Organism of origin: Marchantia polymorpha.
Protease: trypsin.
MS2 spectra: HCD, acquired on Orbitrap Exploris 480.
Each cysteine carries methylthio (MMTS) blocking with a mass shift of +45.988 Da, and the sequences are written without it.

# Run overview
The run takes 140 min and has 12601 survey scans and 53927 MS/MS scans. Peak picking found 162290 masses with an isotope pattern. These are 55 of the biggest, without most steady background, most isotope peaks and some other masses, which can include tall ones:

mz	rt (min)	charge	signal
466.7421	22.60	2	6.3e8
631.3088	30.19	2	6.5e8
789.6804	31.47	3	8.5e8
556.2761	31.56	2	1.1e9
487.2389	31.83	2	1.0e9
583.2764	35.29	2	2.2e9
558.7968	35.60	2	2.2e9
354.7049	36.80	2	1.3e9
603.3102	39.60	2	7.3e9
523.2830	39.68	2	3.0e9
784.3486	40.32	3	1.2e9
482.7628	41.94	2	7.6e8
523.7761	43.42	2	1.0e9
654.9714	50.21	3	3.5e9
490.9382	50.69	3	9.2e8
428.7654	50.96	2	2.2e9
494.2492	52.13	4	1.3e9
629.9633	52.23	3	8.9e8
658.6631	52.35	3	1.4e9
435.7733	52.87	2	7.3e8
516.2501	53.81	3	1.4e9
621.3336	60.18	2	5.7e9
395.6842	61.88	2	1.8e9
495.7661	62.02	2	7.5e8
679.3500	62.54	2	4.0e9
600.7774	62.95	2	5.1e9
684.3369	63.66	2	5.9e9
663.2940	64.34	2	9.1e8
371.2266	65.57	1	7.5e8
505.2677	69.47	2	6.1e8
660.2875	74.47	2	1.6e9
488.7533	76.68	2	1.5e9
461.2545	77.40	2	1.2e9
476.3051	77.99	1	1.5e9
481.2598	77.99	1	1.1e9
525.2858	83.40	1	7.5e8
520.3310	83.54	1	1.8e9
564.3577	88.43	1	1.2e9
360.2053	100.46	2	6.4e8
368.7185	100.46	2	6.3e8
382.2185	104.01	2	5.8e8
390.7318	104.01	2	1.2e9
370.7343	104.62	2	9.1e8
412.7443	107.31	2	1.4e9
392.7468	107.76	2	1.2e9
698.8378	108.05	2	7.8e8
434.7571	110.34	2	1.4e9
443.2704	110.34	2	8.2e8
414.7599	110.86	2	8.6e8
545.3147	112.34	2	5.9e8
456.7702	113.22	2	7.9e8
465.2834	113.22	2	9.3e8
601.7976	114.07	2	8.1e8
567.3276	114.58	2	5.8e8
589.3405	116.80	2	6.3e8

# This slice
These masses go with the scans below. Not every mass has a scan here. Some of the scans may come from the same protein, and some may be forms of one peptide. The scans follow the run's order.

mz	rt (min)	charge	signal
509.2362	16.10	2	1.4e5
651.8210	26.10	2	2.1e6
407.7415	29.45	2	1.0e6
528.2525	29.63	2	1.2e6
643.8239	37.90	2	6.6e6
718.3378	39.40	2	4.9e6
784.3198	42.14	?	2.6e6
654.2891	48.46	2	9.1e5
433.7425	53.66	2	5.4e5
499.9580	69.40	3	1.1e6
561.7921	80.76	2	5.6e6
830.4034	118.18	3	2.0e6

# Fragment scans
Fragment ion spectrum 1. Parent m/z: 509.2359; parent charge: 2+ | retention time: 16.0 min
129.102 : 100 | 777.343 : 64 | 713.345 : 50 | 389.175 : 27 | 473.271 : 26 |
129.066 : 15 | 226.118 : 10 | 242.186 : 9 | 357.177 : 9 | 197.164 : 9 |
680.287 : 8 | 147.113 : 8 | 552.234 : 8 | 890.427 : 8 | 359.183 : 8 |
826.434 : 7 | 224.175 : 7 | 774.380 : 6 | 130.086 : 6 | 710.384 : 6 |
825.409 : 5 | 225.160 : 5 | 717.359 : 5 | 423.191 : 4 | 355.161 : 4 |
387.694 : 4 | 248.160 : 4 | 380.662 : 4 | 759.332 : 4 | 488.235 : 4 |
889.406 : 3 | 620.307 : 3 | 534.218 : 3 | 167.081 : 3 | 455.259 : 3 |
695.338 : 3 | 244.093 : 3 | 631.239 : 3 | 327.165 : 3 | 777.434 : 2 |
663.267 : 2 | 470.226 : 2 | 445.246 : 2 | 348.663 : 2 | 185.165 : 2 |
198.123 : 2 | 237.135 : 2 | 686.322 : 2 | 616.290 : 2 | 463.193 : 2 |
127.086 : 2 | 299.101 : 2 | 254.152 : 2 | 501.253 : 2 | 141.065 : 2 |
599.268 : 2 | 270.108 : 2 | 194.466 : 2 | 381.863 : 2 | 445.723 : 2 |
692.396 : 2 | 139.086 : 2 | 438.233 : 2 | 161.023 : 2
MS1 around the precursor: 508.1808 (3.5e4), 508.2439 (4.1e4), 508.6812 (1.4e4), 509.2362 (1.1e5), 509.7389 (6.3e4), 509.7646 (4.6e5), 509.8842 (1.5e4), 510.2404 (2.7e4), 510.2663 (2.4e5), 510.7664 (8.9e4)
Assigned peaks: y1 +K 147.11; y2 +T 248.16; y4 +PQ 473.27; y5 +M[+15.9949] 620.31; y6 +P 717.36; y6++ 359.18; y7 +G 774.38; y7++ 387.69; y8 +D 889.41; b2 +GA 129.07; b3 +D 244.09; y1-H2O 129.10; y1-NH3 130.09; y4-H2O 455.26; y7-CH4SO 710.38; y8-CH4SO 825.41
Candidates, best first:
* GADGPM[+15.9949]PQTK [99%]
Source protein: Elongation factor Tu (AXG93_1052s1180, A0A176VVX8)

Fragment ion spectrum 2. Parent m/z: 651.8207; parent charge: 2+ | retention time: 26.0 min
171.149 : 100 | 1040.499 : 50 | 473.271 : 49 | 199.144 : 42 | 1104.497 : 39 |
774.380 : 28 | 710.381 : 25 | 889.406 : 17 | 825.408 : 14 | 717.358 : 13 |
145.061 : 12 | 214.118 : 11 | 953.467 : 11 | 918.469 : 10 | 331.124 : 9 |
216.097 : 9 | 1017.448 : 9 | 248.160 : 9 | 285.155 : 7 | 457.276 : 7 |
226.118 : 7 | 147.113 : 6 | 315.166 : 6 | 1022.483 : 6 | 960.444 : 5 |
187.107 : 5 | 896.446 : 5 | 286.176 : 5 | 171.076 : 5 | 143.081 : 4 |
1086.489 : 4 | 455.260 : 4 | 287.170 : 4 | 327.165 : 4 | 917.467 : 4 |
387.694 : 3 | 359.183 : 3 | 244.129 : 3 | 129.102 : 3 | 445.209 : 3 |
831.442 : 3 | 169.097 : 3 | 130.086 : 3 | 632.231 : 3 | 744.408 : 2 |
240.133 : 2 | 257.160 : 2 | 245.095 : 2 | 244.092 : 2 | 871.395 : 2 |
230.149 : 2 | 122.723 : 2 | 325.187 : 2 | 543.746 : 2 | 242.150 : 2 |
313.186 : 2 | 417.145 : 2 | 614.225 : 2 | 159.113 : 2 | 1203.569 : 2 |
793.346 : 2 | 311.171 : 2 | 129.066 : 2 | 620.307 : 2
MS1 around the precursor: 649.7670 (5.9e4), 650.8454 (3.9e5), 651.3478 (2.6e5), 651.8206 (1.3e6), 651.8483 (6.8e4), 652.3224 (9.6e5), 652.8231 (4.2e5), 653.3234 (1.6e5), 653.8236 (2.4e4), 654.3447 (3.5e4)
Compared with scan 1, the neutral mass is about 285.17 Da heavier. Shared peaks include that scan's y2, y4, y5, y6, y6++, y7, y7++ and y8.
Assigned peaks: y1 +K 147.11; y2 +T 248.16; y4 +PQ 473.27; y5 +M[+15.9949] 620.31; y6 +P 717.36; y6++ 359.18; y7 +G 774.38; y7++ 387.69; y8 +D 889.41; y8++ 445.21; y9 +A 960.44; y11 +SG 1104.50; y12 +V 1203.57; b2 +VV 199.14; b3 +S 286.18; y1-H2O 129.10; y1-NH3 130.09; y2-H2O 230.15; y4-H2O 455.26; y7-CH4SO 710.38; y8-CH4SO 825.41; y8-H2O 871.40; y9-CH4SO 896.45; y10-CH4SO 953.47; y11-CH4SO 1040.50; y11-H2O 1086.49; y11-H2O++ 543.75; b4-H2O 325.19; a2 171.15; internal-GA 129.07; internal-SG 145.06; internal-VS-CO 159.11; internal-VS-H2O 169.10; internal-VS 187.11; internal-SGA 216.10; internal-PQ 226.12; internal-GAD 244.09; internal-VSG 244.13; internal-PM[+15.9949] 245.10; internal-VSGA 315.17; internal-PQT 327.17; internal-SGAD 331.12; internal-DGPM[+15.9949] 417.15
Candidates, best first:
* VVSGADGPM[+15.9949]PQTK [99%]
Source protein: Elongation factor Tu (AXG93_1052s1180, A0A176VVX8)

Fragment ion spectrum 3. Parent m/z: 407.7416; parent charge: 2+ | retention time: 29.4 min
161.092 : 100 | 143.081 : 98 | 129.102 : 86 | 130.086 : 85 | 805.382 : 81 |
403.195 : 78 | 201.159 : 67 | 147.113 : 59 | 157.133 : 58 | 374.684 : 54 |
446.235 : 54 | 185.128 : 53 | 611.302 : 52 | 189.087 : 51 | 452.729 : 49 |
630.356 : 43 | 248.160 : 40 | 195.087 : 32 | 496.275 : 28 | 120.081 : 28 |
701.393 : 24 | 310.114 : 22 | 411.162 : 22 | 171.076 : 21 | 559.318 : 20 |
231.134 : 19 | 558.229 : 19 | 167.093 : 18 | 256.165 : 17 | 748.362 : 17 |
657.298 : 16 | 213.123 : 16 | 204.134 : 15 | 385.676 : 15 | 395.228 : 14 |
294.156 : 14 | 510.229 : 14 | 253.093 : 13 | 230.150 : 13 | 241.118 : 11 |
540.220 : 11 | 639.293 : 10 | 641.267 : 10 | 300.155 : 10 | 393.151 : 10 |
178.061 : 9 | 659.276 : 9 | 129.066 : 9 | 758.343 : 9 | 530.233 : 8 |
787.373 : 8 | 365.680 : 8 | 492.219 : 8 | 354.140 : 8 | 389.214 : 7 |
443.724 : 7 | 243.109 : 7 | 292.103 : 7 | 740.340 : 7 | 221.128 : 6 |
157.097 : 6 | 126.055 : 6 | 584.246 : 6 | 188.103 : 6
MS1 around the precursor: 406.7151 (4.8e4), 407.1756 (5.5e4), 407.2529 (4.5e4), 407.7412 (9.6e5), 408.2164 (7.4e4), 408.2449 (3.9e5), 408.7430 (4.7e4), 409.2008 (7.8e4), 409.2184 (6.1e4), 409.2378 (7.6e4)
Assigned peaks: y1 +K 147.11; y2 +G 204.13; y5 +GGA 389.21; y6 +G 446.24; y7 +I 559.32; y8 +A 630.36; y9 +A 701.39; b2 +LA 185.13; b3 +A 256.17; y1-H2O 129.10; y1-NH3 130.09; a2 157.13; internal-GGGA 243.11
Candidates, best first:
* LAAIGGGAGK [99%]
Source protein: Elongation factor Tu (AXG93_1052s1180, A0A176VVX8)

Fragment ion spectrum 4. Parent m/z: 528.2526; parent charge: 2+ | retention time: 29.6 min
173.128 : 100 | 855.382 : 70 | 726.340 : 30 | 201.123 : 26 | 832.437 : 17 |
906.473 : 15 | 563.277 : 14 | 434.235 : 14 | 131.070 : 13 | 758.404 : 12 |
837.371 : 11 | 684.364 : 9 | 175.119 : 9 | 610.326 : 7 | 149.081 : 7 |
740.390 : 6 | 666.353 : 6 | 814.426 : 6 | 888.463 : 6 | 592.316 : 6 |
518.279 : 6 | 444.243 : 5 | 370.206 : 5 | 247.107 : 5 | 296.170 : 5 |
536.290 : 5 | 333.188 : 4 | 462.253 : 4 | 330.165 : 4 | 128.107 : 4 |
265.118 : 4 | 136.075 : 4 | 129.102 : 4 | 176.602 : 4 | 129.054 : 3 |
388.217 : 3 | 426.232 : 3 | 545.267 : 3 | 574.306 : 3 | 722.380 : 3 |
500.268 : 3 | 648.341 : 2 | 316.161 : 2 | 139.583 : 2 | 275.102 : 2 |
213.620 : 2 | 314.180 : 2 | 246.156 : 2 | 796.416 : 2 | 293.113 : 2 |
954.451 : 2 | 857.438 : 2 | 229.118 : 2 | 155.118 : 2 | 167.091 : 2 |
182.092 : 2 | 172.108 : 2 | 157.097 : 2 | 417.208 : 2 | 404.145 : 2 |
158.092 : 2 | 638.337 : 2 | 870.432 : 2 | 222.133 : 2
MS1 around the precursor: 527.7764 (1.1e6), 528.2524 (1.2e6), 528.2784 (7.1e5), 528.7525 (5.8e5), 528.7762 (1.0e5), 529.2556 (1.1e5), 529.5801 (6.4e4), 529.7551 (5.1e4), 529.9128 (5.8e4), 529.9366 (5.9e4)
Assigned peaks: y1 +R 175.12; y2 +A 246.16; y3 +S 333.19; y4 +T 434.24; y5 +E 563.28; y6 +Y 726.34; y7 +E 855.38; y8 +V 954.45; b2 +TV 201.12; b3 +E 330.17; y1-NH3 158.09; y3-NH3 316.16; y4-NH3 417.21; y5-H2O 545.27; y7-H2O 837.37; a2 173.13; internal-VE 229.12; internal-EY-CO 265.12; internal-EY-H2O 275.10; internal-EY 293.11; Imm-Y 136.08
Candidates, best first:
* TVEYETSAR [99%]
Source protein: Elongation factor Tu (AXG93_1052s1180, A0A176VVX8)

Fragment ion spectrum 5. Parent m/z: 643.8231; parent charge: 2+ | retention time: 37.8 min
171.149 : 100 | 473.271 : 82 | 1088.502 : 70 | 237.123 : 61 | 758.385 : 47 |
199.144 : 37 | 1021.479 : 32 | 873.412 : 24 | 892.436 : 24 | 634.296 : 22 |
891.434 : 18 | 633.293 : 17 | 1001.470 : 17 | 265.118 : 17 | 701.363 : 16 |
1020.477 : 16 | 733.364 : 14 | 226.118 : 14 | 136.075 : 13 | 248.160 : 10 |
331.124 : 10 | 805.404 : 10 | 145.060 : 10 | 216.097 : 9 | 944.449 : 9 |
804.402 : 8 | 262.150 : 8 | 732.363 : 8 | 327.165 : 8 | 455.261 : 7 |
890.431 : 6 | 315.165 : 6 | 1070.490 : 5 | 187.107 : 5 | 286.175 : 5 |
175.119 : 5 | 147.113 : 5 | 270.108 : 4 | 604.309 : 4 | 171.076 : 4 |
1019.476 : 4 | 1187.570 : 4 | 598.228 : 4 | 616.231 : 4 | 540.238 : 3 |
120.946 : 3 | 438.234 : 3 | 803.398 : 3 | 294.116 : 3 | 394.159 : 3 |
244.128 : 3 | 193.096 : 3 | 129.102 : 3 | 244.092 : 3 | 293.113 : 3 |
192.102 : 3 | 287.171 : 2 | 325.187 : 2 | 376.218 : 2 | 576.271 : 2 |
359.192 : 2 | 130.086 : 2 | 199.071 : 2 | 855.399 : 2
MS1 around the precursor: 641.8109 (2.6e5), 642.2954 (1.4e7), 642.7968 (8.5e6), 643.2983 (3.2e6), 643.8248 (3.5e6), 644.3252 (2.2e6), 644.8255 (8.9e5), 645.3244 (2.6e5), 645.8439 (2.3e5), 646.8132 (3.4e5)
Against scan 2, the neutral mass is about 16.00 Da lighter. Shared peaks include that scan's b2, b3, y1, y2 and y4. Moved by the same mass: that scan's y5 to 604.31, y6 to 701.36, y7 to 758.39, y8 to 873.41, y9 to 944.45.
Assigned peaks: y1 +K 147.11; y2 +T 248.16; y3 +Q 376.22; y4 +P 473.27; y5 +M 604.31; y6 +P 701.36; y7 +G 758.39; y8 +D 873.41; y9 +A 944.45; y10 +G 1001.47; y11 +S 1088.50; y12 +V 1187.57; b2 +VV 199.14; b3 +S 286.18; y1-H2O 129.10; y1-NH3 130.09; y3-NH3 359.19; y4-H2O 455.26; y8-H2O 855.40; y11-H2O 1070.49; b4-H2O 325.19; b11-H2O 1021.48; a2 171.15; internal-SG 145.06; internal-VS 187.11; internal-SGA 216.10; internal-PQ 226.12; internal-GAD 244.09; internal-VSG 244.13; internal-DGP 270.11; internal-VSGA 315.17; internal-PQT 327.17; internal-SGAD 331.12
Candidates, best first:
* VVSGADGPMPQTK [99%]
Source protein: Elongation factor Tu (AXG93_1052s1180, A0A176VVX8)

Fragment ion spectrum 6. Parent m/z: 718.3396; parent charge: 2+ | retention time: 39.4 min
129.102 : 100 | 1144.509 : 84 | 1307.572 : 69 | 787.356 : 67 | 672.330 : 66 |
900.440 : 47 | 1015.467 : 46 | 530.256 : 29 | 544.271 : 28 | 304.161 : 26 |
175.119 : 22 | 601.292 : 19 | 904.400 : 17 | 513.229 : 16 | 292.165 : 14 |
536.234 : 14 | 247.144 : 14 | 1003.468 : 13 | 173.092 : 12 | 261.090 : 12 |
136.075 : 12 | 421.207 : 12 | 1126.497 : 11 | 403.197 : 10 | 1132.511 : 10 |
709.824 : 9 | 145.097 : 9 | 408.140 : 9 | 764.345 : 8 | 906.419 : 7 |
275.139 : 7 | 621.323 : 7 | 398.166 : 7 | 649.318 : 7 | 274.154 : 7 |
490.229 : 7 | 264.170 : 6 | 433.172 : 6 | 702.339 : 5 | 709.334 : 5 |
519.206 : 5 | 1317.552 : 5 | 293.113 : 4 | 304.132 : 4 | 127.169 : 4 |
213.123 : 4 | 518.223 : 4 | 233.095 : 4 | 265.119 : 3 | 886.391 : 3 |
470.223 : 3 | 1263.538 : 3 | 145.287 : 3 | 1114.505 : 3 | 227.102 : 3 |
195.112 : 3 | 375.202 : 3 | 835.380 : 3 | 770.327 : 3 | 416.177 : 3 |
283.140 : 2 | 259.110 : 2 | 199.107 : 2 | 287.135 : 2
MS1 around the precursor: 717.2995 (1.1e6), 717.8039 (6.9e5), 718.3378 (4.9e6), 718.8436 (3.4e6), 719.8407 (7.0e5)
Assigned peaks: y1 +R 175.12; y2 +E 304.16; y4 +PE 530.26; y5 +A 601.29; y6 +A 672.33; y7 +D 787.36; y8 +I 900.44; y9 +D 1015.47; y10 +E 1144.51; y11 +Y 1307.57; b2 +KY 292.17; b3 +E 421.21; b4 +D 536.23; b5 +I 649.32; b6 +D 764.35; b7 +A 835.38; b8 +A 906.42; b9 +P 1003.47; b10 +E 1132.51; y2-NH3 287.14; y3-NH3 416.18; y4-NH3 513.23; y7-NH3 770.33; y10-H2O 1126.50; b2-H2O 274.15; b2-NH3 275.14; b3-H2O 403.20; b4-H2O 518.22; b4-NH3 519.21; b10-H2O 1114.51; a2 264.17; a5 621.32; precursor-H2O++ 709.33; precursor-NH3++ 709.82; internal-PE-CO 199.11; internal-PE 227.10; internal-YE-CO 265.12; internal-YE 293.11; internal-YED 408.14; Imm-Y 136.08
Candidates, best first:
* KYEDIDAAPEER [99%]
Source protein: Elongation factor Tu (AXG93_1052s1180, A0A176VVX8)
Likely interfering peptide: TAMEVDSGTPGGADK/2 at m/z 718.32, with b2 173.09; b3 304.13; b4 433.17; y6 544.27; y8 702.34; y10 904.40

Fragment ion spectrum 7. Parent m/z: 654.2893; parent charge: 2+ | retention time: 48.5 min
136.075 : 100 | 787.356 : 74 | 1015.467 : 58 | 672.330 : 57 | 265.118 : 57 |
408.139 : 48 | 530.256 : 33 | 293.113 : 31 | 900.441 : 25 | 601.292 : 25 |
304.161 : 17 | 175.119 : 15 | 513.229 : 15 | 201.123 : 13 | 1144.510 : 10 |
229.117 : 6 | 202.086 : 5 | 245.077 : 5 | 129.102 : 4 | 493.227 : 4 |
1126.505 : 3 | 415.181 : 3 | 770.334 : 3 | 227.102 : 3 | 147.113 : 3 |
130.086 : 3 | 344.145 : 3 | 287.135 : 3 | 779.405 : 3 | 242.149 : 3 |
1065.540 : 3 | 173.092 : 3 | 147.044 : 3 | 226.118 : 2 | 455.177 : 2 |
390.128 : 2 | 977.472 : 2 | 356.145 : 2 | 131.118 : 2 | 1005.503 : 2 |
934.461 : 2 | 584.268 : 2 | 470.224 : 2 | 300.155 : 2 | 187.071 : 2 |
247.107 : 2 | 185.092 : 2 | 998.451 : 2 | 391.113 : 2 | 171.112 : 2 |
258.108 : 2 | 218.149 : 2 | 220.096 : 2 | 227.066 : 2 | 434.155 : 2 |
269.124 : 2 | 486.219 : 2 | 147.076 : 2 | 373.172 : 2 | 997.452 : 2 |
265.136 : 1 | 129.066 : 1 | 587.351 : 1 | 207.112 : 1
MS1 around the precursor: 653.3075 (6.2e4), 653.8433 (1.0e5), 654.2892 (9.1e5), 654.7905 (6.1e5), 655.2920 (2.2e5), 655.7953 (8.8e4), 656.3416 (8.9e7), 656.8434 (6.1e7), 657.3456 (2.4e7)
Against scan 6, this peptide measures about 128.10 Da lighter. Shared peaks include scan 6's y2, y4, y5, y6, y7, y8, y9 and y10. Moved by the same mass: scan 6's b3 to 293.11 (b2 here), b4 to 408.14 (b3 here).
Assigned peaks: y1 +R 175.12; y2 +E 304.16; y4 +PE 530.26; y5 +A 601.29; y6 +A 672.33; y7 +D 787.36; y8 +I 900.44; y9 +D 1015.47; y10 +E 1144.51; b2 +YE 293.11; b3 +D 408.14; y2-NH3 287.14; y4-NH3 513.23; y5-NH3 584.27; y7-NH3 770.33; y9-H2O 997.45; y10-H2O 1126.51; b3-H2O 390.13; a2 265.12; internal-DA 187.07; internal-DI-CO 201.12; internal-ED-H2O 227.07; internal-PE 227.10; internal-DI 229.12; internal-ED 245.08; internal-DAA 258.11; internal-IDA 300.16; internal-DID 344.15; internal-PEE 356.15; internal-DIDA 415.18; Imm-Y 136.08; y9-H2O isotope 998.45
Candidates, best first:
* YEDIDAAPEER [99%]
Source protein: Elongation factor Tu (AXG93_1052s1180, A0A176VVX8)

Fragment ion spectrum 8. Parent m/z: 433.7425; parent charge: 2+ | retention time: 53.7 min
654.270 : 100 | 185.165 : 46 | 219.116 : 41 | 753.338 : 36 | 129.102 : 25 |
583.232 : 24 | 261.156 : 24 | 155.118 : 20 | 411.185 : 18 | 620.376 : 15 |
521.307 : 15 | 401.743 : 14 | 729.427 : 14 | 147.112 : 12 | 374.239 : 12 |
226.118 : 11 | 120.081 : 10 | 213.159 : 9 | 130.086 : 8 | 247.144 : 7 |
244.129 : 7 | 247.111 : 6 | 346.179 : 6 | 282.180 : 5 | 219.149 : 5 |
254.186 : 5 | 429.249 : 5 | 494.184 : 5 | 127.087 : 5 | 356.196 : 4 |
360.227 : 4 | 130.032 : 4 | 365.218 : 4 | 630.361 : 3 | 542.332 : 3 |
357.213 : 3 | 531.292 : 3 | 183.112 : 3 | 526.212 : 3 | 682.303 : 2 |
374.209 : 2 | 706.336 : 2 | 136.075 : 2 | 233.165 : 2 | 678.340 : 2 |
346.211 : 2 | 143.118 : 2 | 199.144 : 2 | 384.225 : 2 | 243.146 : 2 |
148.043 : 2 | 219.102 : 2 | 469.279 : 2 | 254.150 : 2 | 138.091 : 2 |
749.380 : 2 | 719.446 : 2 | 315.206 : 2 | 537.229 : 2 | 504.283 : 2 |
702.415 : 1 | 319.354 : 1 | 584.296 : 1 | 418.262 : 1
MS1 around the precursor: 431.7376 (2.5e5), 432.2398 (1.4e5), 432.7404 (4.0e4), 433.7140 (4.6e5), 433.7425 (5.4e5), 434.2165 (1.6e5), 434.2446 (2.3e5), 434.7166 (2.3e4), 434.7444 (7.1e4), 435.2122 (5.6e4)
Assigned peaks: y1 +K 147.11; y2 +N 261.16; y3 +L 374.24; y4 +F 521.31; y5 +V 620.38; y6 +V 719.45; y6++ 360.23; b2 +M[+15.9949]V 247.11; b3 +V 346.18; y1-H2O 129.10; y1-NH3 130.09; y2-H2O 243.15; y2-NH3 244.13; y3-NH3 357.21; y4-NH3 504.28; y6-NH3 702.42; b2-CH4SO 183.11; b3-CH4SO 282.18; b4-CH4SO 429.25; b5-CH4SO 542.33; a2 219.12; precursor-CH4SO++ 401.74; internal-VVF 346.21; Imm-F 120.08
Candidates, best first:
* M[+15.9949]VVFLNK [99%]
Source protein: Elongation factor Tu (AXG93_1052s1180, A0A176VVX8)

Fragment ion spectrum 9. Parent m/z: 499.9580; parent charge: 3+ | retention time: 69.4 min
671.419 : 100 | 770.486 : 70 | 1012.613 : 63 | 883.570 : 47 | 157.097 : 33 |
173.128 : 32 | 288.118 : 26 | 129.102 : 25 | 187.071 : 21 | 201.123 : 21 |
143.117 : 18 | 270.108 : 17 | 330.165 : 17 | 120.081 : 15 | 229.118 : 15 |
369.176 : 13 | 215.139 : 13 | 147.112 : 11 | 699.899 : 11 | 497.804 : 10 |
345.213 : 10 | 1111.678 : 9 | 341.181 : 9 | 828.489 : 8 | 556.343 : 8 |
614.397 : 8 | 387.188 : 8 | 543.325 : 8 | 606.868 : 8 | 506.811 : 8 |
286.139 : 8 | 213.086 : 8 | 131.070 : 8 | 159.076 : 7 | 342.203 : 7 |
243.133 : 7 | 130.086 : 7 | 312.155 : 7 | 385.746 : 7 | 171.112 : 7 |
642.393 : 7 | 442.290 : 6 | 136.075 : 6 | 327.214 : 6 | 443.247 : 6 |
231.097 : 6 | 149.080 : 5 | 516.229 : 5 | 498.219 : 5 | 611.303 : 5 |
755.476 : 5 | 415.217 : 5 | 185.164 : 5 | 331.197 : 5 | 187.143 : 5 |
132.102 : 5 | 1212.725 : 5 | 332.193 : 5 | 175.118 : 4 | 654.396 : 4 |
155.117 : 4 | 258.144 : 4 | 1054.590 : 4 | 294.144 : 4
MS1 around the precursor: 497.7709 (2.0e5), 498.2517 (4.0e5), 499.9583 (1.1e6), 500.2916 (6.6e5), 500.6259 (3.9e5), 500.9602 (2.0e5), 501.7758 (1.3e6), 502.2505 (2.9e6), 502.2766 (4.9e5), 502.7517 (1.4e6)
Assigned peaks: y1 +K 147.11; y3 +PT 345.21; y5 +LR 614.40; y6 +G 671.42; y7 +V 770.49; y7++ 385.75; y8 +L 883.57; y8++ 442.29; y9 +E 1012.61; y9++ 506.81; y10 +V 1111.68; y10++ 556.34; y11 +T 1212.73; y11++ 606.87; y13++ +GE 699.90; b2 +VG 157.10; b3 +E 286.14; b4 +T 387.19; y1-NH3 130.09; y6-NH3 654.40; y9-H2O++ 497.80; b4-H2O 369.18; a2 129.10; a3 258.14; internal-GL-CO 143.12; internal-GE-CO 159.08; internal-GL 171.11; internal-TV-CO 173.13; internal-GE 187.07; internal-TV 201.12; internal-ET-H2O 213.09; internal-EL-CO 215.14; internal-VE 229.12; internal-ET 231.10; internal-EL 243.13; internal-GET-H2O 270.11; internal-GET 288.12; internal-ETV-H2O 312.16; internal-GLR 327.21; internal-ETV 330.17; internal-VEL 342.20; internal-TVEL 443.25
Candidates, best first:
* VGETVELVGLRPTK [99%]
Source protein: Elongation factor Tu (AXG93_1052s1180, A0A176VVX8)

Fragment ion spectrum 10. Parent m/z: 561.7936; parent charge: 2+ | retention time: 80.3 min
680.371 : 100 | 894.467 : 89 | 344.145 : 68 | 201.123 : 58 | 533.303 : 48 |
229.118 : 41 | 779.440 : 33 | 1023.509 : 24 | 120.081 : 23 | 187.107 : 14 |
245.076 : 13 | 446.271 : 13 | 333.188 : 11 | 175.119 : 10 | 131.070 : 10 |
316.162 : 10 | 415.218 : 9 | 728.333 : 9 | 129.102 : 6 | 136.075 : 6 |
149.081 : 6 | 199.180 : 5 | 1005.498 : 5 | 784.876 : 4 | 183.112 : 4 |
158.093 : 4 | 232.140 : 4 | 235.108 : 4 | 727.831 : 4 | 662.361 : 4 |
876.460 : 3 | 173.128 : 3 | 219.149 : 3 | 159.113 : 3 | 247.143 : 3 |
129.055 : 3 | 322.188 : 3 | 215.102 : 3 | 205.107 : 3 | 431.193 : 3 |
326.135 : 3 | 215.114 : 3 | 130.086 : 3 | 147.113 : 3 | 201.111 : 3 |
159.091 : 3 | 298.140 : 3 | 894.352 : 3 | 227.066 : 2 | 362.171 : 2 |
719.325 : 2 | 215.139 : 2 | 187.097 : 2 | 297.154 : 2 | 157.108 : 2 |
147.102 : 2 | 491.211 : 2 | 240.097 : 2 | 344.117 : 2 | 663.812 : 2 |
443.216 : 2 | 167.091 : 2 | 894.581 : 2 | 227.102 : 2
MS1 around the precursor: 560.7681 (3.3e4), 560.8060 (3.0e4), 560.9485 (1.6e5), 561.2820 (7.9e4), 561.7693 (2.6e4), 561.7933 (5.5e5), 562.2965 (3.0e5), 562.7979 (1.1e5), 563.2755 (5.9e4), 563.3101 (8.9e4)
Assigned peaks: y1 +R 175.12; y2 +G 232.14; y3 +T 333.19; y4 +I 446.27; y5 +S 533.30; y6 +F 680.37; y7 +V 779.44; y8 +D 894.47; y9 +E 1023.51; b2 +VE 229.12; b3 +D 344.15; b4 +V 443.22; y1-H2O 157.11; y1-NH3 158.09; y2-NH3 215.11; y3-NH3 316.16; y6-H2O 662.36; y8-H2O 876.46; y9-H2O 1005.50; b3-H2O 326.14; a2 201.12; a4 415.22; internal-DV-CO 187.11; internal-DV 215.10; internal-IT 215.14; internal-VF-CO 219.15; internal-ED-H2O 227.07; internal-FS 235.11; internal-ED 245.08; internal-VF 247.14; internal-DVF 362.17; internal-EDVF 491.21; Imm-F 120.08
Candidates, best first:
* VEDVFSITGR [99%]
Source protein: Elongation factor Tu (AXG93_1052s1180, A0A176VVX8)

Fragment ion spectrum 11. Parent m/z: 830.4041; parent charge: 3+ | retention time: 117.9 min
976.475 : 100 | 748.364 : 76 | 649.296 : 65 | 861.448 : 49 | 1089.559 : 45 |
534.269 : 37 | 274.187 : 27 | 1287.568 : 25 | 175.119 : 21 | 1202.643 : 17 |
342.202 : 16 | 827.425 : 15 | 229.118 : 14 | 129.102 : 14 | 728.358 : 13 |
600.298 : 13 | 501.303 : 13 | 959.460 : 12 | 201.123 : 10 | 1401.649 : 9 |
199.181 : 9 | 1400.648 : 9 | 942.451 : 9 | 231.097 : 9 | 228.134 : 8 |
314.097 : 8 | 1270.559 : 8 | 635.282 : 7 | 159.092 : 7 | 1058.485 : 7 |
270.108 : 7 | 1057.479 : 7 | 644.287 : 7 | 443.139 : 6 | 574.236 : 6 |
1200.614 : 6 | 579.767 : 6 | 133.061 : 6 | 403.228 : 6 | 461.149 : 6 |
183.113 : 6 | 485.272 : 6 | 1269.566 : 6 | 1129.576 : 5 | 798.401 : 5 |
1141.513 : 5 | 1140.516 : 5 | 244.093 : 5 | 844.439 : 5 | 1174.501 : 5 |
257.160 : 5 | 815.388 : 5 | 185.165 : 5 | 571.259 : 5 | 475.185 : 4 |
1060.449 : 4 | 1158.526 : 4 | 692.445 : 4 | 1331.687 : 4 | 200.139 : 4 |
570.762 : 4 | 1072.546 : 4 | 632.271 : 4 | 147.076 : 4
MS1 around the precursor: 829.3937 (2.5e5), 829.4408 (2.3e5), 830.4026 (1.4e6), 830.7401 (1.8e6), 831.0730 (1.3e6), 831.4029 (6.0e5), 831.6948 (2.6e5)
Assigned peaks: y1 +R 175.12; y2 +V 274.19; y3 +E 403.23; y4 +M 534.27; y5 +D 649.30; y6 +V 748.36; y7 +L 861.45; y8 +D 976.48; y9 +L 1089.56; y10 +L 1202.64; y11 +E 1331.69; b2 +LN 228.13; b4 +KE 485.27; b5 +D 600.30; b6 +Q 728.36; b7 +V 827.43; b8 +D 942.45; b9 +D 1057.48; b10 +T 1158.53; b10++ 579.77; b11 +E 1287.57; b11++ 644.29; b12 +L 1400.65; y2-NH3 257.16; y5-NH3 632.27; y18-H2O++ 1058.49; b10-H2O 1140.52; b10-H2O++ 570.76; b10-NH3++ 571.26; b11-H2O 1269.57; b11-H2O++ 635.28; a2 200.14; internal-LD-CO 201.12; internal-LD 229.12; internal-TE 231.10; internal-DQ 244.09; internal-LLD 342.20; internal-DDTE 461.15; internal-VDME 475.19; b10-H2O isotope 1141.51; b11-H2O isotope 1270.56; b12 isotope 1401.65
Candidates, best first:
* LNKEDQVDDTELLDLVDMEVR [99%]
Source protein: Elongation factor Tu (AXG93_1052s1180, A0A176VVX8)

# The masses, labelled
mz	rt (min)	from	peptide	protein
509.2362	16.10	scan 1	GADGPM[+15.9949]PQTK	Elongation factor Tu (A0A176VVX8)
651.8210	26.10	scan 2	VVSGADGPM[+15.9949]PQTK	Elongation factor Tu (A0A176VVX8)
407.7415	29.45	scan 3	LAAIGGGAGK	Elongation factor Tu (A0A176VVX8)
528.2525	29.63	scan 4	TVEYETSAR	Elongation factor Tu (A0A176VVX8)
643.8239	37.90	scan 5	VVSGADGPMPQTK	Elongation factor Tu (A0A176VVX8)
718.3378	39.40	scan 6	KYEDIDAAPEER	Elongation factor Tu (A0A176VVX8)
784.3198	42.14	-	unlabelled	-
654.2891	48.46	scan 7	YEDIDAAPEER	Elongation factor Tu (A0A176VVX8)
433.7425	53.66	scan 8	M[+15.9949]VVFLNK	Elongation factor Tu (A0A176VVX8)
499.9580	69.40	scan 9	VGETVELVGLRPTK	Elongation factor Tu (A0A176VVX8)
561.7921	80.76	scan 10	VEDVFSITGR	Elongation factor Tu (A0A176VVX8)
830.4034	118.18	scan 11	LNKEDQVDDTELLDLVDMEVR	Elongation factor Tu (A0A176VVX8)

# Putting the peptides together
- Scans 1, 2, 3, 4, 5, 6, 7, 8, 9, 10 and 11: 10 peptides of Elongation factor Tu (AXG93_1052s1180, A0A176VVX8). These scans cover residues 148-169, 179-187, 217-229, 243-267, 337-346 and 361-374 of its 521 residues.